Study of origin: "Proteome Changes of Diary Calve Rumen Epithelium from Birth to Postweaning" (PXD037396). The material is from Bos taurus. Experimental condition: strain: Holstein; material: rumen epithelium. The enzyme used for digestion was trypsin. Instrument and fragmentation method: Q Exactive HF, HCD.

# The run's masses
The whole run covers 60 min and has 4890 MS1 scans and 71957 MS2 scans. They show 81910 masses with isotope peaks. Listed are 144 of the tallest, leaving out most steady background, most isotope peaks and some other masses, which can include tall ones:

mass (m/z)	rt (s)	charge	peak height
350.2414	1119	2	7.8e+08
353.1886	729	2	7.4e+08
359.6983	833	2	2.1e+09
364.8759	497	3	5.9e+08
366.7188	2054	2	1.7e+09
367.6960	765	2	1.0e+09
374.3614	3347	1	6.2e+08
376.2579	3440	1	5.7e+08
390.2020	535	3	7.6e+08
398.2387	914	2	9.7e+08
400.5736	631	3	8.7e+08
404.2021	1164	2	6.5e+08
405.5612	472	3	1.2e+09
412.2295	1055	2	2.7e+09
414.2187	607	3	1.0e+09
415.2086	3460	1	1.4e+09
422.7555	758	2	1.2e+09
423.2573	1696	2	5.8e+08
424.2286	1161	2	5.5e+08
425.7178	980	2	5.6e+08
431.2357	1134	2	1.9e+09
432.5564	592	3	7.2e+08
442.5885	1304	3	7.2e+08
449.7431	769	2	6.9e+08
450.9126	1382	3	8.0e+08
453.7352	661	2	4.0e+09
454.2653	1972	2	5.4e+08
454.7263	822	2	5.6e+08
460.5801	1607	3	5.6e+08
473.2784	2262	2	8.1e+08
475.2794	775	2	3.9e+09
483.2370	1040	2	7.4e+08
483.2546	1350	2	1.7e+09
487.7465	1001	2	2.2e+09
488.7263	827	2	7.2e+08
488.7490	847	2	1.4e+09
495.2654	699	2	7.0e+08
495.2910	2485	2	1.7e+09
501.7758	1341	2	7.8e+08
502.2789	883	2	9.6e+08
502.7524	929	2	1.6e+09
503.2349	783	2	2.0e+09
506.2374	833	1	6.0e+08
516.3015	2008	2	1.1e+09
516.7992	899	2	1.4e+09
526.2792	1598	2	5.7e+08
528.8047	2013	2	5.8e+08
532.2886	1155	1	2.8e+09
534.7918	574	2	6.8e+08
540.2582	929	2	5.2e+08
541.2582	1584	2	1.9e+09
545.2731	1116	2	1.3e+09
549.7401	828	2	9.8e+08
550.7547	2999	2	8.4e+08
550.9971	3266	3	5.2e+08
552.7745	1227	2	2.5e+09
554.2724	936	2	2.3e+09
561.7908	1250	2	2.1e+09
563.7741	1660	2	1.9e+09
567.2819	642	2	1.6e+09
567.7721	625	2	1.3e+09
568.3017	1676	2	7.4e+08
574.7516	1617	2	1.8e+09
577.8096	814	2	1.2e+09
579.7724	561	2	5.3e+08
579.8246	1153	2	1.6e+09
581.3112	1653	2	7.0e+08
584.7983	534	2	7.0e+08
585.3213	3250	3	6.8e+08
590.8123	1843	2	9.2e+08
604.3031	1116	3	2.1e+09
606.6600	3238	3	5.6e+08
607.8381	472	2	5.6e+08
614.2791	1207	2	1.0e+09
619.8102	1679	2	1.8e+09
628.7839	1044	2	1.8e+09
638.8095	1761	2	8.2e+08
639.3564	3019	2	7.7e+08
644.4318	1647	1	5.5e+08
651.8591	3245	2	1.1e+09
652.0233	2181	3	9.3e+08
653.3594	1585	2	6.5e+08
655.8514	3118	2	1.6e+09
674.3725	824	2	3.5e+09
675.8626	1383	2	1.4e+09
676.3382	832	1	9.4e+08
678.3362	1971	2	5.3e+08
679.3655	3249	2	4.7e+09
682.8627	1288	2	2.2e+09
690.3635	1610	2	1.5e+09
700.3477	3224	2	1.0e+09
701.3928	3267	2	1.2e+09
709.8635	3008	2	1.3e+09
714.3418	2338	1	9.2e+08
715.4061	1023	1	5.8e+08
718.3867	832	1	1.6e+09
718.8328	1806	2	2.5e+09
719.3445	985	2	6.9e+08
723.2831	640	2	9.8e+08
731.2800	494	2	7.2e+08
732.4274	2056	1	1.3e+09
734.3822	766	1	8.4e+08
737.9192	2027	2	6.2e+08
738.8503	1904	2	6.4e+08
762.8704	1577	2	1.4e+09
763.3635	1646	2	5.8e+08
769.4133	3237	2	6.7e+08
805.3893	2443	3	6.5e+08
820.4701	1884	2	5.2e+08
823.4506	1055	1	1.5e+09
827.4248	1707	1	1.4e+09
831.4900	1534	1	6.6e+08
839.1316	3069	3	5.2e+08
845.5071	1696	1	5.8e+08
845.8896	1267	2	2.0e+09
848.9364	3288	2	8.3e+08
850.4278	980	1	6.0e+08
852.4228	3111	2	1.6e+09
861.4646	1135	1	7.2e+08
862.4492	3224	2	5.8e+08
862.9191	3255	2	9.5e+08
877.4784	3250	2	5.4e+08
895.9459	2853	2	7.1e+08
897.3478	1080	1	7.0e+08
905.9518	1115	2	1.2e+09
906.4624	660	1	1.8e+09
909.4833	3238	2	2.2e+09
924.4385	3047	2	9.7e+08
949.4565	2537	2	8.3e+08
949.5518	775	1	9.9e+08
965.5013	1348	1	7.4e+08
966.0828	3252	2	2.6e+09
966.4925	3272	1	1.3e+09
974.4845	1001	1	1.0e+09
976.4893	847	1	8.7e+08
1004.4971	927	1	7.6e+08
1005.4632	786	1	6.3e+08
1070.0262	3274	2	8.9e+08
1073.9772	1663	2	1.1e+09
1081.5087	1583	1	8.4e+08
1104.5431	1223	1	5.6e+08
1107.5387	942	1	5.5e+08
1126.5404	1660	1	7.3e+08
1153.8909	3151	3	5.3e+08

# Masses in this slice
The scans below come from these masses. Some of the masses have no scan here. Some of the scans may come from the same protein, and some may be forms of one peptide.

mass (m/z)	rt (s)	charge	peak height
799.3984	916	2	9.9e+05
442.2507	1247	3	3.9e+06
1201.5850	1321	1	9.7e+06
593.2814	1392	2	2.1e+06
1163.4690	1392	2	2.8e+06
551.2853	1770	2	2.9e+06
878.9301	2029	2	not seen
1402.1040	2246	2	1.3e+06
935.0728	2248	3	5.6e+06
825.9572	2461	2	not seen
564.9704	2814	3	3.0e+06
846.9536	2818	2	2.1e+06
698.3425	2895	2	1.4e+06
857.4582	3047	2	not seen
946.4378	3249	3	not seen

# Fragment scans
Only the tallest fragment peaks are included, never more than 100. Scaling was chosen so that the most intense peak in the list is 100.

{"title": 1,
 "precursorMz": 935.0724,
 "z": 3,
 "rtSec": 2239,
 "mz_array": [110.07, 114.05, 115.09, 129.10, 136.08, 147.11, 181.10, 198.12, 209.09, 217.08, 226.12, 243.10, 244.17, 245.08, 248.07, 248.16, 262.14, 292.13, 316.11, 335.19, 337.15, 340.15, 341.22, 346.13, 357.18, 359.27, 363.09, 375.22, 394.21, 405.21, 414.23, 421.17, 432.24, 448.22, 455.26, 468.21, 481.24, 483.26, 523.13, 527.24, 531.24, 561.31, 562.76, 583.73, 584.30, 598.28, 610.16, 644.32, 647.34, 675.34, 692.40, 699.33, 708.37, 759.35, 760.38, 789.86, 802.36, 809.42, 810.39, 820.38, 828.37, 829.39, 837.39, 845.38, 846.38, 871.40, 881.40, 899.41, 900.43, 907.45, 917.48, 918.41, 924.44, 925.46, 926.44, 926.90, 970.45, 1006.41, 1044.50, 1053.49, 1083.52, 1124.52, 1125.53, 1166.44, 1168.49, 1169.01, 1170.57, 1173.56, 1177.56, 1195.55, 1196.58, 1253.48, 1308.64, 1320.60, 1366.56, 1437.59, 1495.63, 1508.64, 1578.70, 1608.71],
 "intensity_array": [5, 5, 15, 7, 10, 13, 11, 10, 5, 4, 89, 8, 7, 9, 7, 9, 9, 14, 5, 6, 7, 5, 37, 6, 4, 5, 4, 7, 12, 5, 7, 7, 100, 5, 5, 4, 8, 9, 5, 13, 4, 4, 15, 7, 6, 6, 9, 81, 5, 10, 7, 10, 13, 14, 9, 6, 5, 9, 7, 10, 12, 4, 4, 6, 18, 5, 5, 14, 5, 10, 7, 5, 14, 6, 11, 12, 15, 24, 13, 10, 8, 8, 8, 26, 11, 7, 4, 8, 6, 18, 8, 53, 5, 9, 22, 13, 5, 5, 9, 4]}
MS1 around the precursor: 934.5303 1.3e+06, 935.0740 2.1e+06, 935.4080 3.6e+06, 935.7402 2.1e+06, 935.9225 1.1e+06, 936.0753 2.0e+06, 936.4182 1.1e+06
Rank 1: (+42.01)-AEPQPASGGLTDEAALSC(+57.02)C(+57.02)SDPDPSTK
Certainty: 0.99
Marked peaks: 147.11 (y1 +K), 248.16 (y2 +T), 335.19 (y3 +S), 432.24 (y4 +P), 644.32 (y6 +PD), 759.35 (y7 +D), 846.38 (y8 +S), 1006.41 (y9 +C(+57.02)), 1166.44 (y10 +C(+57.02)), 583.73 (y10²⁺), 1253.48 (y11 +S), 1366.56 (y12 +L), 1437.59 (y13 +A), 1508.64 (y14 +A), 1168.49 (y23²⁺), 114.05 (b1 +(+42.01)-A), 243.10 (b2 +E), 340.15 (b3 +P), 468.21 (b4 +Q), 129.10 (y1-H2O), 414.23 (y4-H2O), 828.37 (y8-H2O), 316.11 (internal-DEA), 346.13 (internal-TDE), 394.21 (internal-PQPA), 481.24 (internal-PQPAS), 483.26 (internal-PASGGL), 523.13 (internal-C(+57.02)C(+57.02)SD)

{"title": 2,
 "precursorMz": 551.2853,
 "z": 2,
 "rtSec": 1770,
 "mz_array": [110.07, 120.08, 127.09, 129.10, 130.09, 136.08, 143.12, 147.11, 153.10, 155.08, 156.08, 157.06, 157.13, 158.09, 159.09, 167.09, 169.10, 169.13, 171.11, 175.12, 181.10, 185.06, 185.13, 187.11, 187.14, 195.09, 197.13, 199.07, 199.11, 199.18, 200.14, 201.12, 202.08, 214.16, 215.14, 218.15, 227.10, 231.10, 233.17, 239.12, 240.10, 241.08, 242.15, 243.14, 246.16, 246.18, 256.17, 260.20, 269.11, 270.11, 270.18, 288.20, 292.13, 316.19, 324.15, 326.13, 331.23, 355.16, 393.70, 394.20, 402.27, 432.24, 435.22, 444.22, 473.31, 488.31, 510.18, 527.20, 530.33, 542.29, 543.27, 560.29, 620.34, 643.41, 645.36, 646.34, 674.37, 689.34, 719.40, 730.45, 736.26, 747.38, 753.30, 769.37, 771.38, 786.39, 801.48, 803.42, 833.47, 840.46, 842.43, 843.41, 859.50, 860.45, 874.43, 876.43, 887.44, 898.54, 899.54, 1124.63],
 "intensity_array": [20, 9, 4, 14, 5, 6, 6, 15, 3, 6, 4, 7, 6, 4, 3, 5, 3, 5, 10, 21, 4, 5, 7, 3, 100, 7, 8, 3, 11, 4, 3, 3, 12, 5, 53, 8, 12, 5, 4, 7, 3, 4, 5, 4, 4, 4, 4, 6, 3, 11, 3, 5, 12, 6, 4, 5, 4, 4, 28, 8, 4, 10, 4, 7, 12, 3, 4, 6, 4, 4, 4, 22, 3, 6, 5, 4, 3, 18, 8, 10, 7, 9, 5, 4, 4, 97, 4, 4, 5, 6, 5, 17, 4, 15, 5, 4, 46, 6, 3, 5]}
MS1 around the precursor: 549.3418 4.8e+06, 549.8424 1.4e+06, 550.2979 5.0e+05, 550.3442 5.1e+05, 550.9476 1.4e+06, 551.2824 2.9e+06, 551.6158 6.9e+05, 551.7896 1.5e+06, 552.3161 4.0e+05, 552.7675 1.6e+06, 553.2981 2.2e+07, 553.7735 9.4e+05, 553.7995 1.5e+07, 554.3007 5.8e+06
Rank 1: TLTPEQWAR
Certainty: 0.99
Marked peaks: 175.12 (y1 +R), 246.16 (y2 +A), 432.24 (y3 +W), 560.29 (y4 +Q), 689.34 (y5 +E), 786.39 (y6 +P), 393.70 (y6²⁺), 887.44 (y7 +T), 444.22 (y7²⁺), 215.14 (b2 +TL), 316.19 (b3 +T), 542.29 (b5 +PE), 158.09 (y1-NH3), 543.27 (y4-NH3), 769.37 (y6-NH3), 435.22 (y7-H2O²⁺), 197.13 (b2-H2O), 187.14 (a2), 171.11 (internal-TP-CO), 181.10 (internal-TP-H2O), 199.11 (internal-TP), 227.10 (internal-PE), 355.16 (internal-PEQ), 159.09 (Imm-W)
Likely also present: SNMGHPEPASGLAALAK/3 at m/z 550.95, with 147.11 (y1), 202.08 (b2), 218.15 (y2), 331.23 (y3), 402.27 (y4), 473.31 (y5), 643.41 (y7), 730.45 (y8), 753.30 (b7), 1124.63 (y12)

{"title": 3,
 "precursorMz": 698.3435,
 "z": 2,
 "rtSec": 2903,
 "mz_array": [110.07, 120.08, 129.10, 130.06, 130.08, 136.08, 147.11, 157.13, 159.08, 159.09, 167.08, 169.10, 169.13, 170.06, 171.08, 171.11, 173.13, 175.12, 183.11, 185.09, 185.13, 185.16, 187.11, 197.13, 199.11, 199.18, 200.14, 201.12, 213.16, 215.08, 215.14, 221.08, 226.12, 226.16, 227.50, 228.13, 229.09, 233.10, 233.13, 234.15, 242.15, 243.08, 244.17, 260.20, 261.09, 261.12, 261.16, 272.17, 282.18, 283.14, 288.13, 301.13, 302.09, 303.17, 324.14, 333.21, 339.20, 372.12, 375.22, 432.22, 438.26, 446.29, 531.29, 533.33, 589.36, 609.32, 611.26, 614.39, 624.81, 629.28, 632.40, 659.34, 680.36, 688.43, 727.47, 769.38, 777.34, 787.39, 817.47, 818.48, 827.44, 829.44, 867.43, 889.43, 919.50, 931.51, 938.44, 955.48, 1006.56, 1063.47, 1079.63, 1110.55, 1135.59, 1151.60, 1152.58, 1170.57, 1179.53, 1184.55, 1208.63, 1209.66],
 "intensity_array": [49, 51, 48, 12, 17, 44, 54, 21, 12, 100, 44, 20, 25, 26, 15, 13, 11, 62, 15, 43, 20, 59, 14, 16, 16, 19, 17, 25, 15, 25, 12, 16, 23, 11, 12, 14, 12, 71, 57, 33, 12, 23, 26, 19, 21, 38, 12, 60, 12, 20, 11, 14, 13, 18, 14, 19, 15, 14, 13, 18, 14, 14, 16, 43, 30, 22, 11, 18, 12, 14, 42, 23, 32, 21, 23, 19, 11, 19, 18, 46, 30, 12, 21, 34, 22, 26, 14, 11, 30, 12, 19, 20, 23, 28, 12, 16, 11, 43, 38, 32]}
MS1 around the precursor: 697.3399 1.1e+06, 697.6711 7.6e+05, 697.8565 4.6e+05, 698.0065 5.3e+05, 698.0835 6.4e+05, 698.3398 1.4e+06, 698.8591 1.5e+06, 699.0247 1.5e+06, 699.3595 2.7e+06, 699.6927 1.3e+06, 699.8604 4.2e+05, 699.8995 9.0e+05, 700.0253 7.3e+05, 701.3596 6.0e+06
Rank 1: EMESTWVSLVSK
Certainty: 0.99
Marked peaks: 147.11 (y1 +K), 234.15 (y2 +S), 333.21 (y3 +V), 446.29 (y4 +L), 533.33 (y5 +S), 632.40 (y6 +V), 818.48 (y7 +W), 1006.56 (y9 +ST), 1135.59 (y10 +E), 261.09 (b2 +EM), 1063.47 (b9), 129.10 (y1-H2O), 130.08 (y1-NH3), 614.39 (y6-H2O), 243.08 (b2-H2O), 372.12 (b3-H2O), 233.10 (a2), 159.09 (Imm-W)

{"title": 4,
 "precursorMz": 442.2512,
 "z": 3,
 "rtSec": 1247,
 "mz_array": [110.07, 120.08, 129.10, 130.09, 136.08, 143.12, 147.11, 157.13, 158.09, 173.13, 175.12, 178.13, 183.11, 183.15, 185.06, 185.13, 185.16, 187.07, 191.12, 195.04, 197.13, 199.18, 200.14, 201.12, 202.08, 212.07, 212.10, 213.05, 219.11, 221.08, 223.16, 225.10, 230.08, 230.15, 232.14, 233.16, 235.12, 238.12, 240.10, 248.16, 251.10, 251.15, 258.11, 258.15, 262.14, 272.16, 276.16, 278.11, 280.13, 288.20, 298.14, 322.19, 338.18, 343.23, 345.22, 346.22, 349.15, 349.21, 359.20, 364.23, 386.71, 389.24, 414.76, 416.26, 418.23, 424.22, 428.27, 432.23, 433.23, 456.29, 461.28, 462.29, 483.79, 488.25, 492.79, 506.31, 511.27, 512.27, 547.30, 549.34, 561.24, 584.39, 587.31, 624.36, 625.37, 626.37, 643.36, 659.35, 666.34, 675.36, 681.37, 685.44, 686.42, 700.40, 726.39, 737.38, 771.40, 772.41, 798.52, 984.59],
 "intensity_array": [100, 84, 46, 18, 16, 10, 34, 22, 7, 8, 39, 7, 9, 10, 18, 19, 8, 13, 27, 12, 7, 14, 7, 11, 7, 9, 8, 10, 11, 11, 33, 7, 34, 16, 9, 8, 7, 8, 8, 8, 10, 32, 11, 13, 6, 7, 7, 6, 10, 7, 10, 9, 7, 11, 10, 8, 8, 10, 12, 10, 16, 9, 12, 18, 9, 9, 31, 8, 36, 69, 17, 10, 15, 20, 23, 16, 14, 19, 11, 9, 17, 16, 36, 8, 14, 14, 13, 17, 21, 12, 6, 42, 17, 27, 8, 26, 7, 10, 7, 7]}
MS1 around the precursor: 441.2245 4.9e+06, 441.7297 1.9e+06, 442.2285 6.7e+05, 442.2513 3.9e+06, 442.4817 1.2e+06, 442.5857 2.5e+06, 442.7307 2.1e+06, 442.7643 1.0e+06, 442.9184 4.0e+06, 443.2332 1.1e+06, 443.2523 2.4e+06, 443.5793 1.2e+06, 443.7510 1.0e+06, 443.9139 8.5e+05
Rank 1: HLLFQSHITTK
Certainty: 0.99
Marked peaks: 147.11 (y1 +K), 248.16 (y2 +T), 349.21 (y3 +T), 462.29 (y4 +I), 251.15 (b2 +HL), 364.23 (b3 +L), 726.39 (b6 +FQS), 432.23 (b7²⁺ +H), 129.10 (y1-H2O), 130.09 (y1-NH3), 230.15 (y2-H2O), 346.22 (b3-H2O), 223.16 (a2), 110.07 (Imm-H), 120.08 (Imm-F)

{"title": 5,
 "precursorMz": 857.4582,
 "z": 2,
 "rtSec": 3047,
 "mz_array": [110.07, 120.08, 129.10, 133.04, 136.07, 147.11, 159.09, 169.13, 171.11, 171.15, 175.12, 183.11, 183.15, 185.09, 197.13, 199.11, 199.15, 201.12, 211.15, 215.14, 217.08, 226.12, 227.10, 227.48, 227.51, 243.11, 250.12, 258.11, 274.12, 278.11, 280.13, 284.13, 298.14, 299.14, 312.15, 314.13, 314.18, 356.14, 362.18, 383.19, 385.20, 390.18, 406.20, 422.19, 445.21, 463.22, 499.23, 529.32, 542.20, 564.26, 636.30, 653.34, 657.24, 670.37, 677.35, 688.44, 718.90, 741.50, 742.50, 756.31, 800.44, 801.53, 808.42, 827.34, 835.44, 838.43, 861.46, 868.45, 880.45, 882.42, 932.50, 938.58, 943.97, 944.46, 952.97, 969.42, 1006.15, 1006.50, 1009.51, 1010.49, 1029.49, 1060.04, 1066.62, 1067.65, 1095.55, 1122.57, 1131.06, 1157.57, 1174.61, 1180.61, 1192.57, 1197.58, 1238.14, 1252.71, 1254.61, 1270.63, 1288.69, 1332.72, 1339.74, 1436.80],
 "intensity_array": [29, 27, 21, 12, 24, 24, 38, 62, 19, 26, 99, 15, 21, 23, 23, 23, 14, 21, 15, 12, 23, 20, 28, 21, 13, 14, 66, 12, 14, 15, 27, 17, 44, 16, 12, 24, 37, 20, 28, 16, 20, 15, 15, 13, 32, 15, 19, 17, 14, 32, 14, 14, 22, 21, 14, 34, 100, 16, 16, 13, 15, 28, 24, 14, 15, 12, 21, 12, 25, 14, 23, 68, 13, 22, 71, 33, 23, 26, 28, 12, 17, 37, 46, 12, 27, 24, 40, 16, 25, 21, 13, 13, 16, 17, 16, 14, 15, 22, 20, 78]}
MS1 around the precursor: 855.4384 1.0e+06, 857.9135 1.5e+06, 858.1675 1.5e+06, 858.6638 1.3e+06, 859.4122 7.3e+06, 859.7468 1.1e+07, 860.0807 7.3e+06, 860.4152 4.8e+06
Rank 1: NYPSWQHITLSVLR
Certainty: 0.99
Marked peaks: 175.12 (y1 +R), 688.44 (y6), 801.53 (y7 +I), 938.58 (y8 +H), 1066.62 (y9 +Q), 1252.71 (y10 +W), 1339.74 (y11 +S), 670.37 (y11²⁺), 1436.80 (y12 +P), 718.90 (y12²⁺), 800.44 (y13²⁺ +Y), 278.11 (b2 +NY), 564.26 (b9²⁺), 250.12 (a2), 499.23 (internal-PSWQ), 110.07 (Imm-H), 136.07 (Imm-Y), 159.09 (Imm-W)

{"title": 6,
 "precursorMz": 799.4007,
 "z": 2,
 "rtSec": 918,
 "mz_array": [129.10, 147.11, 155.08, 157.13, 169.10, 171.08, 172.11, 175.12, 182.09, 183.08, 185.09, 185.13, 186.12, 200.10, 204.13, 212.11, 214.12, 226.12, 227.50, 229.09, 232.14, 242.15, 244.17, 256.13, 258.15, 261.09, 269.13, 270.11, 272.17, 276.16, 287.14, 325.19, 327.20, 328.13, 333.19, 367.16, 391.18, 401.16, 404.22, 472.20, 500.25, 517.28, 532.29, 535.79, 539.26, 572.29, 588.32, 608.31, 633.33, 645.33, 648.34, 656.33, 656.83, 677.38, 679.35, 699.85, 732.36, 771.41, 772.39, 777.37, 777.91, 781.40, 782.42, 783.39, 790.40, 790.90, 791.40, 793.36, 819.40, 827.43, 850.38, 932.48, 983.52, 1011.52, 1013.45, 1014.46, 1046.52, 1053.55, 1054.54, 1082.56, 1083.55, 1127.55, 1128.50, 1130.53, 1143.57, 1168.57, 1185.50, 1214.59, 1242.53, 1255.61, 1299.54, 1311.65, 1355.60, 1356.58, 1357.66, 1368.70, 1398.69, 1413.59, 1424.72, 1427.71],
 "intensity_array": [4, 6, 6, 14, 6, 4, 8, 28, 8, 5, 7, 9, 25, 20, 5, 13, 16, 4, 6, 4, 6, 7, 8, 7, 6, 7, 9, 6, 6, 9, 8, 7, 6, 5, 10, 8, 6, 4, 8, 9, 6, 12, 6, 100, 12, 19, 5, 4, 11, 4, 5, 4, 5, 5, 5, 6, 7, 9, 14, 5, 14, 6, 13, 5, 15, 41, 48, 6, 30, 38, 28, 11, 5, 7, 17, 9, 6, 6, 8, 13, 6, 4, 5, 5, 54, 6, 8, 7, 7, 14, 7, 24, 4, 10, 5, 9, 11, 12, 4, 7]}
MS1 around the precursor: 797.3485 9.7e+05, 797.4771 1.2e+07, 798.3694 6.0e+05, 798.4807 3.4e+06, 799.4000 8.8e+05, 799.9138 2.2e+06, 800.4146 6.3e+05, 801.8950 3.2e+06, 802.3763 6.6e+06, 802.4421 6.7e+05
Rank 1: QASPAPNISSGSQTPR
Certainty: 0.99
Marked peaks: 175.12 (y1 +R), 272.17 (y2 +P), 588.32 (y5 +SQT), 645.33 (y6 +G), 732.36 (y7 +S), 819.40 (y8 +S), 932.48 (y9 +I), 1046.52 (y10 +N), 1143.57 (y11 +P), 572.29 (y11²⁺), 1214.59 (y12 +A), 1311.65 (y13 +P), 656.33 (y13²⁺), 1398.69 (y14 +S), 699.85 (y14²⁺), 200.10 (b2 +QA), 287.14 (b3 +S), 182.09 (b2-H2O), 183.08 (b2-NH3), 269.13 (b3-H2O), 270.11 (b3-NH3), 367.16 (b4-NH3), 172.11 (a2), 790.40 (p-H2O²⁺), 256.13 (internal-ASP), 325.19 (internal-PNI), 656.83 (y13²⁺ 13C)

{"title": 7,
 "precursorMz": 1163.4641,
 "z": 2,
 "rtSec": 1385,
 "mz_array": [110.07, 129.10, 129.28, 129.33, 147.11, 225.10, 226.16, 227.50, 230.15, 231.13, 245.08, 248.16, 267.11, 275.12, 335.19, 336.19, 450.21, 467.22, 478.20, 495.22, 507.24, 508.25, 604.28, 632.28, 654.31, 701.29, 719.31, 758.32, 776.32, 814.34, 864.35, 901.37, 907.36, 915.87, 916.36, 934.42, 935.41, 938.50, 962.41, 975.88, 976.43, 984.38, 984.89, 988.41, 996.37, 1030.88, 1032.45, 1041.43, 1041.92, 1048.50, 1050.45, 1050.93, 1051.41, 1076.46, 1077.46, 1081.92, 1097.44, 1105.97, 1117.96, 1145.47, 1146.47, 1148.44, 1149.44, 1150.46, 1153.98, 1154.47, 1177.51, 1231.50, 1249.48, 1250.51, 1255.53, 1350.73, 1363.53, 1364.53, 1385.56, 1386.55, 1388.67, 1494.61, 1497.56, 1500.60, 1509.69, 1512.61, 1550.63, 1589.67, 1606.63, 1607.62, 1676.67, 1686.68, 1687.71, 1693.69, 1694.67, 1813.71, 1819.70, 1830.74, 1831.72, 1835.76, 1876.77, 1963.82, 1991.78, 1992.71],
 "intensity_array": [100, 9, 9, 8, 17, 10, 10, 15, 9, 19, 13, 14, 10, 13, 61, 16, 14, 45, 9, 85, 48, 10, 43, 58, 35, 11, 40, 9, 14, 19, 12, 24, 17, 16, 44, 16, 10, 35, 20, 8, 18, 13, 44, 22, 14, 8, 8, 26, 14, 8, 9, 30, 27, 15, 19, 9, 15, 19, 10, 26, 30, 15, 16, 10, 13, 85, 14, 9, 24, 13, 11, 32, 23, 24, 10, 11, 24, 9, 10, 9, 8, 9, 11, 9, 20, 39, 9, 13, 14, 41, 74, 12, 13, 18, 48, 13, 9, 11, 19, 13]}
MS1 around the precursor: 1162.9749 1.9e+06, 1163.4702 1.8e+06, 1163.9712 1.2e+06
Rank 1: DELHHSGWN(+0.98)TC(+57.02)SSC(+57.02)FGDSTK
Certainty: 0.98
Marked peaks: 147.11 (y1 +K), 248.16 (y2 +T), 335.19 (y3 +S), 507.24 (y5 +GD), 654.31 (y6 +F), 814.34 (y7 +C(+57.02)), 901.37 (y8 +S), 988.41 (y9 +S), 1148.44 (y10 +C(+57.02)), 1249.48 (y11 +T), 1364.53 (y12 +N(+0.98)), 1607.62 (y14 +GW), 1694.67 (y15 +S), 1831.72 (y16 +H), 916.36 (y16²⁺), 984.89 (y17²⁺ +H), 1041.43 (y18²⁺ +L), 245.08 (b2 +DE), 495.22 (b4 +LH), 632.28 (b5 +H), 719.31 (b6 +S), 962.41 (b8 +GW), 1077.46 (b9 +N(+0.98)), 1512.61 (b13), 1819.70 (b15 +C(+57.02)F), 996.37 (b17²⁺ +GD), 129.10 (y1-H2O), 230.15 (y2-H2O), 1813.71 (y16-H2O), 907.36 (y16-H2O²⁺), 975.88 (y17-H2O²⁺), 1097.44 (y19-NH3²⁺), 701.29 (b6-H2O), 758.32 (b7-H2O), 1030.88 (b18-H2O²⁺), 604.28 (a5), 934.42 (a8), 1154.47 (p-H2O²⁺), 225.10 (internal-HS), 275.12 (internal-HH), 110.07 (Imm-H), 1149.44 (y10 13C)

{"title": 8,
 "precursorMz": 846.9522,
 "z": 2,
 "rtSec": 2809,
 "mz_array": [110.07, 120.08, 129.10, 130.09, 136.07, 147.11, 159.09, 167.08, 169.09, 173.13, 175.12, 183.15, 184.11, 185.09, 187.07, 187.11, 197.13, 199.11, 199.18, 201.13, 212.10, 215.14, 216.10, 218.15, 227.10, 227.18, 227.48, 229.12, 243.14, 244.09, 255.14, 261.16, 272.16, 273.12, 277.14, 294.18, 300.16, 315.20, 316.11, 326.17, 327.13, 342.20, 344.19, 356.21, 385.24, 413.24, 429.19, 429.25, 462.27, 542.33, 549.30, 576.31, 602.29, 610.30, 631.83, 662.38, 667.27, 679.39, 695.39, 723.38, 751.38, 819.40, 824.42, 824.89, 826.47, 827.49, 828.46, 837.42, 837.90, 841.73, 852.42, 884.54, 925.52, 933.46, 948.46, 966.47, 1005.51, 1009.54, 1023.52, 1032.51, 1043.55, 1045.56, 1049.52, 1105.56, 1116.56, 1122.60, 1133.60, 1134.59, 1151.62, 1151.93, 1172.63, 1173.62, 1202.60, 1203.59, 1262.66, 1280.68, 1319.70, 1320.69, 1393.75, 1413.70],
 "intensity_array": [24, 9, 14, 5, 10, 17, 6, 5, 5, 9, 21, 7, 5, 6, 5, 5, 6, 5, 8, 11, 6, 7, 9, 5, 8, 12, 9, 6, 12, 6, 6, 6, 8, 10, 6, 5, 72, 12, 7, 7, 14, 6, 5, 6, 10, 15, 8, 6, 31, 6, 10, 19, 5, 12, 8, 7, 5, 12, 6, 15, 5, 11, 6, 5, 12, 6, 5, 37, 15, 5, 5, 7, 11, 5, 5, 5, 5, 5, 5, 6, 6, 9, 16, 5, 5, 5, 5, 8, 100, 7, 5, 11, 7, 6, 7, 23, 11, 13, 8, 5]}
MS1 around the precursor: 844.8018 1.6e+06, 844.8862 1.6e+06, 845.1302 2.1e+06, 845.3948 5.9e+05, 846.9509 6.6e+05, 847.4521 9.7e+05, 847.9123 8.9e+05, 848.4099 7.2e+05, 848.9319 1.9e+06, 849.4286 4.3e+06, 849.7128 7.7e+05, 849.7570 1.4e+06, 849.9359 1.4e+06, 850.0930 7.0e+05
Rank 1: ADLLEPEVFHLNPAK
Certainty: 0.99
Marked peaks: 147.11 (y1 +K), 218.15 (y2 +A), 315.20 (y3 +P), 542.33 (y5 +LN), 679.39 (y6 +H), 826.47 (y7 +F), 925.52 (y8 +V), 1151.62 (y10 +PE), 576.31 (y10²⁺), 1280.68 (y11 +E), 1393.75 (y12 +L), 187.07 (b2 +AD), 300.16 (b3 +L), 413.24 (b4 +L), 129.10 (y1-H2O), 130.09 (y1-NH3), 201.13 (y2-NH3), 1133.60 (y10-H2O), 1134.59 (y10-NH3), 1262.66 (y11-H2O), 631.83 (y11-H2O²⁺), 272.16 (a3), 385.24 (a4), 326.17 (internal-PEV), 342.20 (internal-DLL), 610.30 (internal-PEVFH), 723.38 (internal-PEVFHL), 110.07 (Imm-H), 120.08 (Imm-F)

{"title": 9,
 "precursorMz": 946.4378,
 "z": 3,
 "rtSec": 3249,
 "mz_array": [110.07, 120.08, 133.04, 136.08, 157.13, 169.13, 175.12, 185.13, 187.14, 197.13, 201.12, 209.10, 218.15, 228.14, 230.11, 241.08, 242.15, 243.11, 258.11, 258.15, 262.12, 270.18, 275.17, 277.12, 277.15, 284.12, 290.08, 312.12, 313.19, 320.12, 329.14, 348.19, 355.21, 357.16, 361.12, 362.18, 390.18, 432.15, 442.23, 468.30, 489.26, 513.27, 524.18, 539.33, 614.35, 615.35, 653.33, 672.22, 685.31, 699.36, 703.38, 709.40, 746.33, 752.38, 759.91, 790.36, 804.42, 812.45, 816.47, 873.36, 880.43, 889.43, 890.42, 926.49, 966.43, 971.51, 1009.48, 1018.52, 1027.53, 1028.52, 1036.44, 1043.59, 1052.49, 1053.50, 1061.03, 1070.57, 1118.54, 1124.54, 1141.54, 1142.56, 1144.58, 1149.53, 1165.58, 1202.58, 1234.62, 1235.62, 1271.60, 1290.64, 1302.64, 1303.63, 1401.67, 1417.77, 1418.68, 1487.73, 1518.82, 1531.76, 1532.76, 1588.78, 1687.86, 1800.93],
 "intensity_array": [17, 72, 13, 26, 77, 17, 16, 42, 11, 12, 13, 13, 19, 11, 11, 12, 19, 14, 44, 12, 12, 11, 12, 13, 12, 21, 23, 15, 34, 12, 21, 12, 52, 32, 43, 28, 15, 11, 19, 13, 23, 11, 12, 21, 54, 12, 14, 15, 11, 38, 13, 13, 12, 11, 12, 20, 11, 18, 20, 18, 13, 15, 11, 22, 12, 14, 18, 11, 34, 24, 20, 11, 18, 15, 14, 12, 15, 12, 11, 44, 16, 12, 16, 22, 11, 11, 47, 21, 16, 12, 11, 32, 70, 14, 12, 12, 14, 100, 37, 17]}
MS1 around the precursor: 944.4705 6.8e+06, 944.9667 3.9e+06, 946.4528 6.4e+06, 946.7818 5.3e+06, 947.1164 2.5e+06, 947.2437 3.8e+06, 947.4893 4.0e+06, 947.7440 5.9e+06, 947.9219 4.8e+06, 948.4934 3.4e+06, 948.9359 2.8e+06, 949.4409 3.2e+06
Rank 1: DGFN(+0.98)PADVEAGLYGQHLYVWDWQR
Certainty: 0.25
Other possibilities: DGFNPADVEAGLYGQ(+0.98)HLYVWDWQR - 0.15; DGFNPADVEAGLYGQHLYVWDWQR as its M+1 isotope - 0.15; other - 0.45
Marked peaks, taking the likeliest candidate: 175.12 (y1 +R), 489.26 (y3 +WQ), 790.36 (y5 +WD), 889.43 (y6 +V), 1052.49 (y7 +Y), 1165.58 (y8 +L), 1302.64 (y9 +H), 1487.73 (y11 +GQ), 320.12 (b3 +DGF), 966.43 (b18-NH3²⁺), 110.07 (Imm-H), 120.08 (Imm-F), 136.08 (Imm-Y)

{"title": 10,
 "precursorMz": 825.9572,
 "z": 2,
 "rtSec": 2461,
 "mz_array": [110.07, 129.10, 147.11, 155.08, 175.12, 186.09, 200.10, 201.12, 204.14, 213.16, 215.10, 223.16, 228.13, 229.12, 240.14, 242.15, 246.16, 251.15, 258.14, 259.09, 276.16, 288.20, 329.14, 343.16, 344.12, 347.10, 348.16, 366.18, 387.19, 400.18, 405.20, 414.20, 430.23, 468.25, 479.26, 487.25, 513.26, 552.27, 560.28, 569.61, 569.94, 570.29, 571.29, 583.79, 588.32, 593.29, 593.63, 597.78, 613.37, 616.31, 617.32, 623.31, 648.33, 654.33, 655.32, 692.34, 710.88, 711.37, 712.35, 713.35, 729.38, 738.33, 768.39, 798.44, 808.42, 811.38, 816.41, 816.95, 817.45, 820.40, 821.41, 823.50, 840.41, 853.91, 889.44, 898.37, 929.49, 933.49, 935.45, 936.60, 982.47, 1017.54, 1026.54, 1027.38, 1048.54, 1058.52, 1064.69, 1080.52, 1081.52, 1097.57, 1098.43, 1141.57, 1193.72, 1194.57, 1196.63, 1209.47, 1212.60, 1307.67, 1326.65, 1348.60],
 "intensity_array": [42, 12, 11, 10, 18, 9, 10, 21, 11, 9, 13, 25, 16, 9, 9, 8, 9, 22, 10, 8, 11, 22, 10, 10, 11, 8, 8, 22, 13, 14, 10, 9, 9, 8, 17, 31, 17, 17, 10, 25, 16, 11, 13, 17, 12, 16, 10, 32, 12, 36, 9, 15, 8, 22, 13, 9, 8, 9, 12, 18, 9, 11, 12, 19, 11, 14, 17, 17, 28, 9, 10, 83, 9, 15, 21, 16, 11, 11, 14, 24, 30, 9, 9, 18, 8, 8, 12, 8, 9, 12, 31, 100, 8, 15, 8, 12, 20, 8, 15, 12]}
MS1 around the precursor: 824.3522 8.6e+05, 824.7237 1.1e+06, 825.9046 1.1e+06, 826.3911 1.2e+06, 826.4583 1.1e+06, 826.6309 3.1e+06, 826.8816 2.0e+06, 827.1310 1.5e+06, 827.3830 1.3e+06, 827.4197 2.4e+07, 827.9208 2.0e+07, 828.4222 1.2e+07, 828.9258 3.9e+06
Rank 1: QAEEEKLPLPELVR
Certainty: 0.99
Marked peaks: 175.12 (y1 +R), 613.37 (y5), 823.50 (y7 +PL), 936.60 (y8 +L), 1064.69 (y9 +K), 1193.72 (y10 +E), 200.10 (b2 +QA), 329.14 (b3 +E), 811.38 (b7-NH3), 816.95 (p-H2O²⁺), 817.45 (p-NH3²⁺)
Likely also present: HIDIHPENTHILDGNAADLQAEC(+57.02)DAFEEK/4 at m/z 826.38, with 147.11 (y1), 251.15 (b2), 276.16 (y2), 366.18 (b3), 405.20 (y3), 479.26 (b4), 552.27 (y4), 738.33 (y6), 1194.57 (b10)

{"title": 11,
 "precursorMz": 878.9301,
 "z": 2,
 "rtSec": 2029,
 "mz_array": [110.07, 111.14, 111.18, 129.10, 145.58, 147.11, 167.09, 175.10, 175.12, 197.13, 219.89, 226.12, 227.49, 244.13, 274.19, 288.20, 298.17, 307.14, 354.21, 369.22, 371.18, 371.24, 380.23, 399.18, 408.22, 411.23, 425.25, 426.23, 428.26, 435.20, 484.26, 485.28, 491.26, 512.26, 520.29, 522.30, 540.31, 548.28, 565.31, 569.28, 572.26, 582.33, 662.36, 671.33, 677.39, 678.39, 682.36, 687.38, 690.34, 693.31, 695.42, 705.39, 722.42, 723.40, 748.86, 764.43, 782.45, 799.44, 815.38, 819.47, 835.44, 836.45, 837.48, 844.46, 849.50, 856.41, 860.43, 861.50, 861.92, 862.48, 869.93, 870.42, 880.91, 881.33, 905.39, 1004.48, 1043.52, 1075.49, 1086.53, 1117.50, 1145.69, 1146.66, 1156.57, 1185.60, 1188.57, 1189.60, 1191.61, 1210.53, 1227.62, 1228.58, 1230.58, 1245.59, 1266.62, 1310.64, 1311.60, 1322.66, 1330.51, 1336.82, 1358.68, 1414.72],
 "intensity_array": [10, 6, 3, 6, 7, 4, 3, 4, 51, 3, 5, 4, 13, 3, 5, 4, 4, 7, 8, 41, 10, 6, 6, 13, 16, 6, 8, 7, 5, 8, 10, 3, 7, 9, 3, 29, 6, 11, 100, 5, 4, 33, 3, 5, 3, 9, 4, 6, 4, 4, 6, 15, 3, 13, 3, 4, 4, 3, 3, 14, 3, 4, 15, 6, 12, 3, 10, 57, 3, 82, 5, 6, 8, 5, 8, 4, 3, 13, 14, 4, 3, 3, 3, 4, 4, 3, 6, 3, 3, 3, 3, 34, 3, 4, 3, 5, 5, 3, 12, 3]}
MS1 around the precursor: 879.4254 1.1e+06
Rank 1: GFGHIGIAVPDVHGAC(+57.02)K + a sodium ion in place of a proton (+21.982 Da) (site open)
Certainty: 0.90
Marked peaks: 147.11 (y1 +K), 307.14 (y2 +C(+57.02)), 435.20 (y4 +GA), 572.26 (y5 +H), 671.33 (y6 +V), 905.39 (y8 +PD(+21.98)), 1075.49 (y10 +AV), 1188.57 (y11 +I), 1245.59 (y12 +G), 1358.68 (y13 +I), 399.18 (b4), 512.26 (b5 +I), 569.28 (b6 +G), 682.36 (b7 +I), 1086.53 (b11), 1185.60 (b12 +V), 1322.66 (b13 +H), 690.34 (b14²⁺ +G), 129.10 (y1-H2O), 1228.58 (y12-NH3), 371.18 (a4), 484.26 (a5), 869.93 (p-H2O²⁺), 870.42 (p-NH3²⁺), 110.07 (Imm-H)

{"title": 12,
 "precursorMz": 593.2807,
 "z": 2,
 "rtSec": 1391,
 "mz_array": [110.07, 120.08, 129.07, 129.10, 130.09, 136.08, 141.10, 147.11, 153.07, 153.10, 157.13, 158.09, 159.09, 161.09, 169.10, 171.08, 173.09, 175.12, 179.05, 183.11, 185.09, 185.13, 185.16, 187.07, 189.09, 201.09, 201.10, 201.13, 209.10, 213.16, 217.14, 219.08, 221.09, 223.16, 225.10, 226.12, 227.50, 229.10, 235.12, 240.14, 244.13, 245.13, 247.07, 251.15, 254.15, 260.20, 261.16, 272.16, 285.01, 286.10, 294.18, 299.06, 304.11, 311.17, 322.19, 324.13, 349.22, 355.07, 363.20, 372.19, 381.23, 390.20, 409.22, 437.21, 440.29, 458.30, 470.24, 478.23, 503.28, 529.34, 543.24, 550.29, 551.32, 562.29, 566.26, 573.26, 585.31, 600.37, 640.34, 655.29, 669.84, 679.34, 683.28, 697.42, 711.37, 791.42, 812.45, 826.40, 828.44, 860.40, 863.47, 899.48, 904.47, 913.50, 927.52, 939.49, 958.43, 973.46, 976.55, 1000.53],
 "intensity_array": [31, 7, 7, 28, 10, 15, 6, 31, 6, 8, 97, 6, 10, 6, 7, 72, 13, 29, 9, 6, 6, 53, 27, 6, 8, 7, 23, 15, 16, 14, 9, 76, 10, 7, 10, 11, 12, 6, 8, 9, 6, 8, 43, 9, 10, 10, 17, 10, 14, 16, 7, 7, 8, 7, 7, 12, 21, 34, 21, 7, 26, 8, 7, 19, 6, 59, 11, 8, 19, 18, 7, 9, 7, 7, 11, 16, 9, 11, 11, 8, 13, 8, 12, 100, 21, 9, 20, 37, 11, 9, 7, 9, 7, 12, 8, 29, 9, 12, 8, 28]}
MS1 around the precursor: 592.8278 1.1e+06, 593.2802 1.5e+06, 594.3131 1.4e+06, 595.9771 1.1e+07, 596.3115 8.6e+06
Rank 1: DMLDAHLENK
Certainty: 0.99
Marked peaks: 147.11 (y1 +K), 261.16 (y2 +N), 390.20 (y3 +E), 503.28 (y4 +L), 640.34 (y5 +H), 711.37 (y6 +A), 826.40 (y7 +D), 939.49 (y8 +L), 470.24 (y8²⁺), 247.07 (b2 +DM), 683.28 (b6), 129.10 (y1-H2O), 130.09 (y1-NH3), 244.13 (y2-NH3), 372.19 (y3-H2O), 219.08 (a2), 322.19 (internal-AHL), 324.13 (internal-DAH), 437.21 (internal-LDAH), 110.07 (Imm-H)
Likely also present: ALSTDPAAPTLK/2 at m/z 592.83, with 185.13 (b2), 260.20 (y2), 272.16 (b3), 458.30 (y4), 529.34 (y5), 600.37 (y6), 697.42 (y7), 812.45 (y8), 913.50 (y9), 1000.53 (y10)

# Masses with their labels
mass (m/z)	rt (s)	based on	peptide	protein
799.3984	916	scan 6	QASPAPNISSGSQTPR	LMF2
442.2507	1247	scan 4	HLLFQSHITTK	SEPTIN10
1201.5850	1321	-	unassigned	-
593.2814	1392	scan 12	DMLDAHLENK	NIF3L1
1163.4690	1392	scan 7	DELHHSGWN(+0.98)TC(+57.02)SSC(+57.02)FGDSTK	SELENBP1
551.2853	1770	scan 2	TLTPEQWAR	BOLA2B
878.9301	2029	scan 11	GFGHIGIAVPDVHGAC(+57.02)K with a sodium ion in place of a proton (+21.982 Da); the site is not settled	GLO1
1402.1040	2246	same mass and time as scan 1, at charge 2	(+42.01)-AEPQPASGGLTDEAALSC(+57.02)C(+57.02)SDPDPSTK	GLO1
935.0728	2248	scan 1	(+42.01)-AEPQPASGGLTDEAALSC(+57.02)C(+57.02)SDPDPSTK	GLO1
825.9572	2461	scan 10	QAEEEKLPLPELVR	USP5
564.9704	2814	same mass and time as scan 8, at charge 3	ADLLEPEVFHLNPAK	CPT2
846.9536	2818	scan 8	ADLLEPEVFHLNPAK	CPT2
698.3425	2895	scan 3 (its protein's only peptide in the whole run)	EMESTWVSLVSK	BCAS2 (rests on one peptide)
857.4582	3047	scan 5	NYPSWQHITLSVLR	LARS1
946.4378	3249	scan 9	DGFN(+0.98)PADVEAGLYGQHLYVWDWQR (only a guess)	SELENBP1, if the peptide is right

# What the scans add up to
- Scans 1 and 11: 2 peptides of Lactoylglutathione lyase (GLO1, A4FUZ1). These scans cover residues 2-28 and 124-140 of its 184 residues.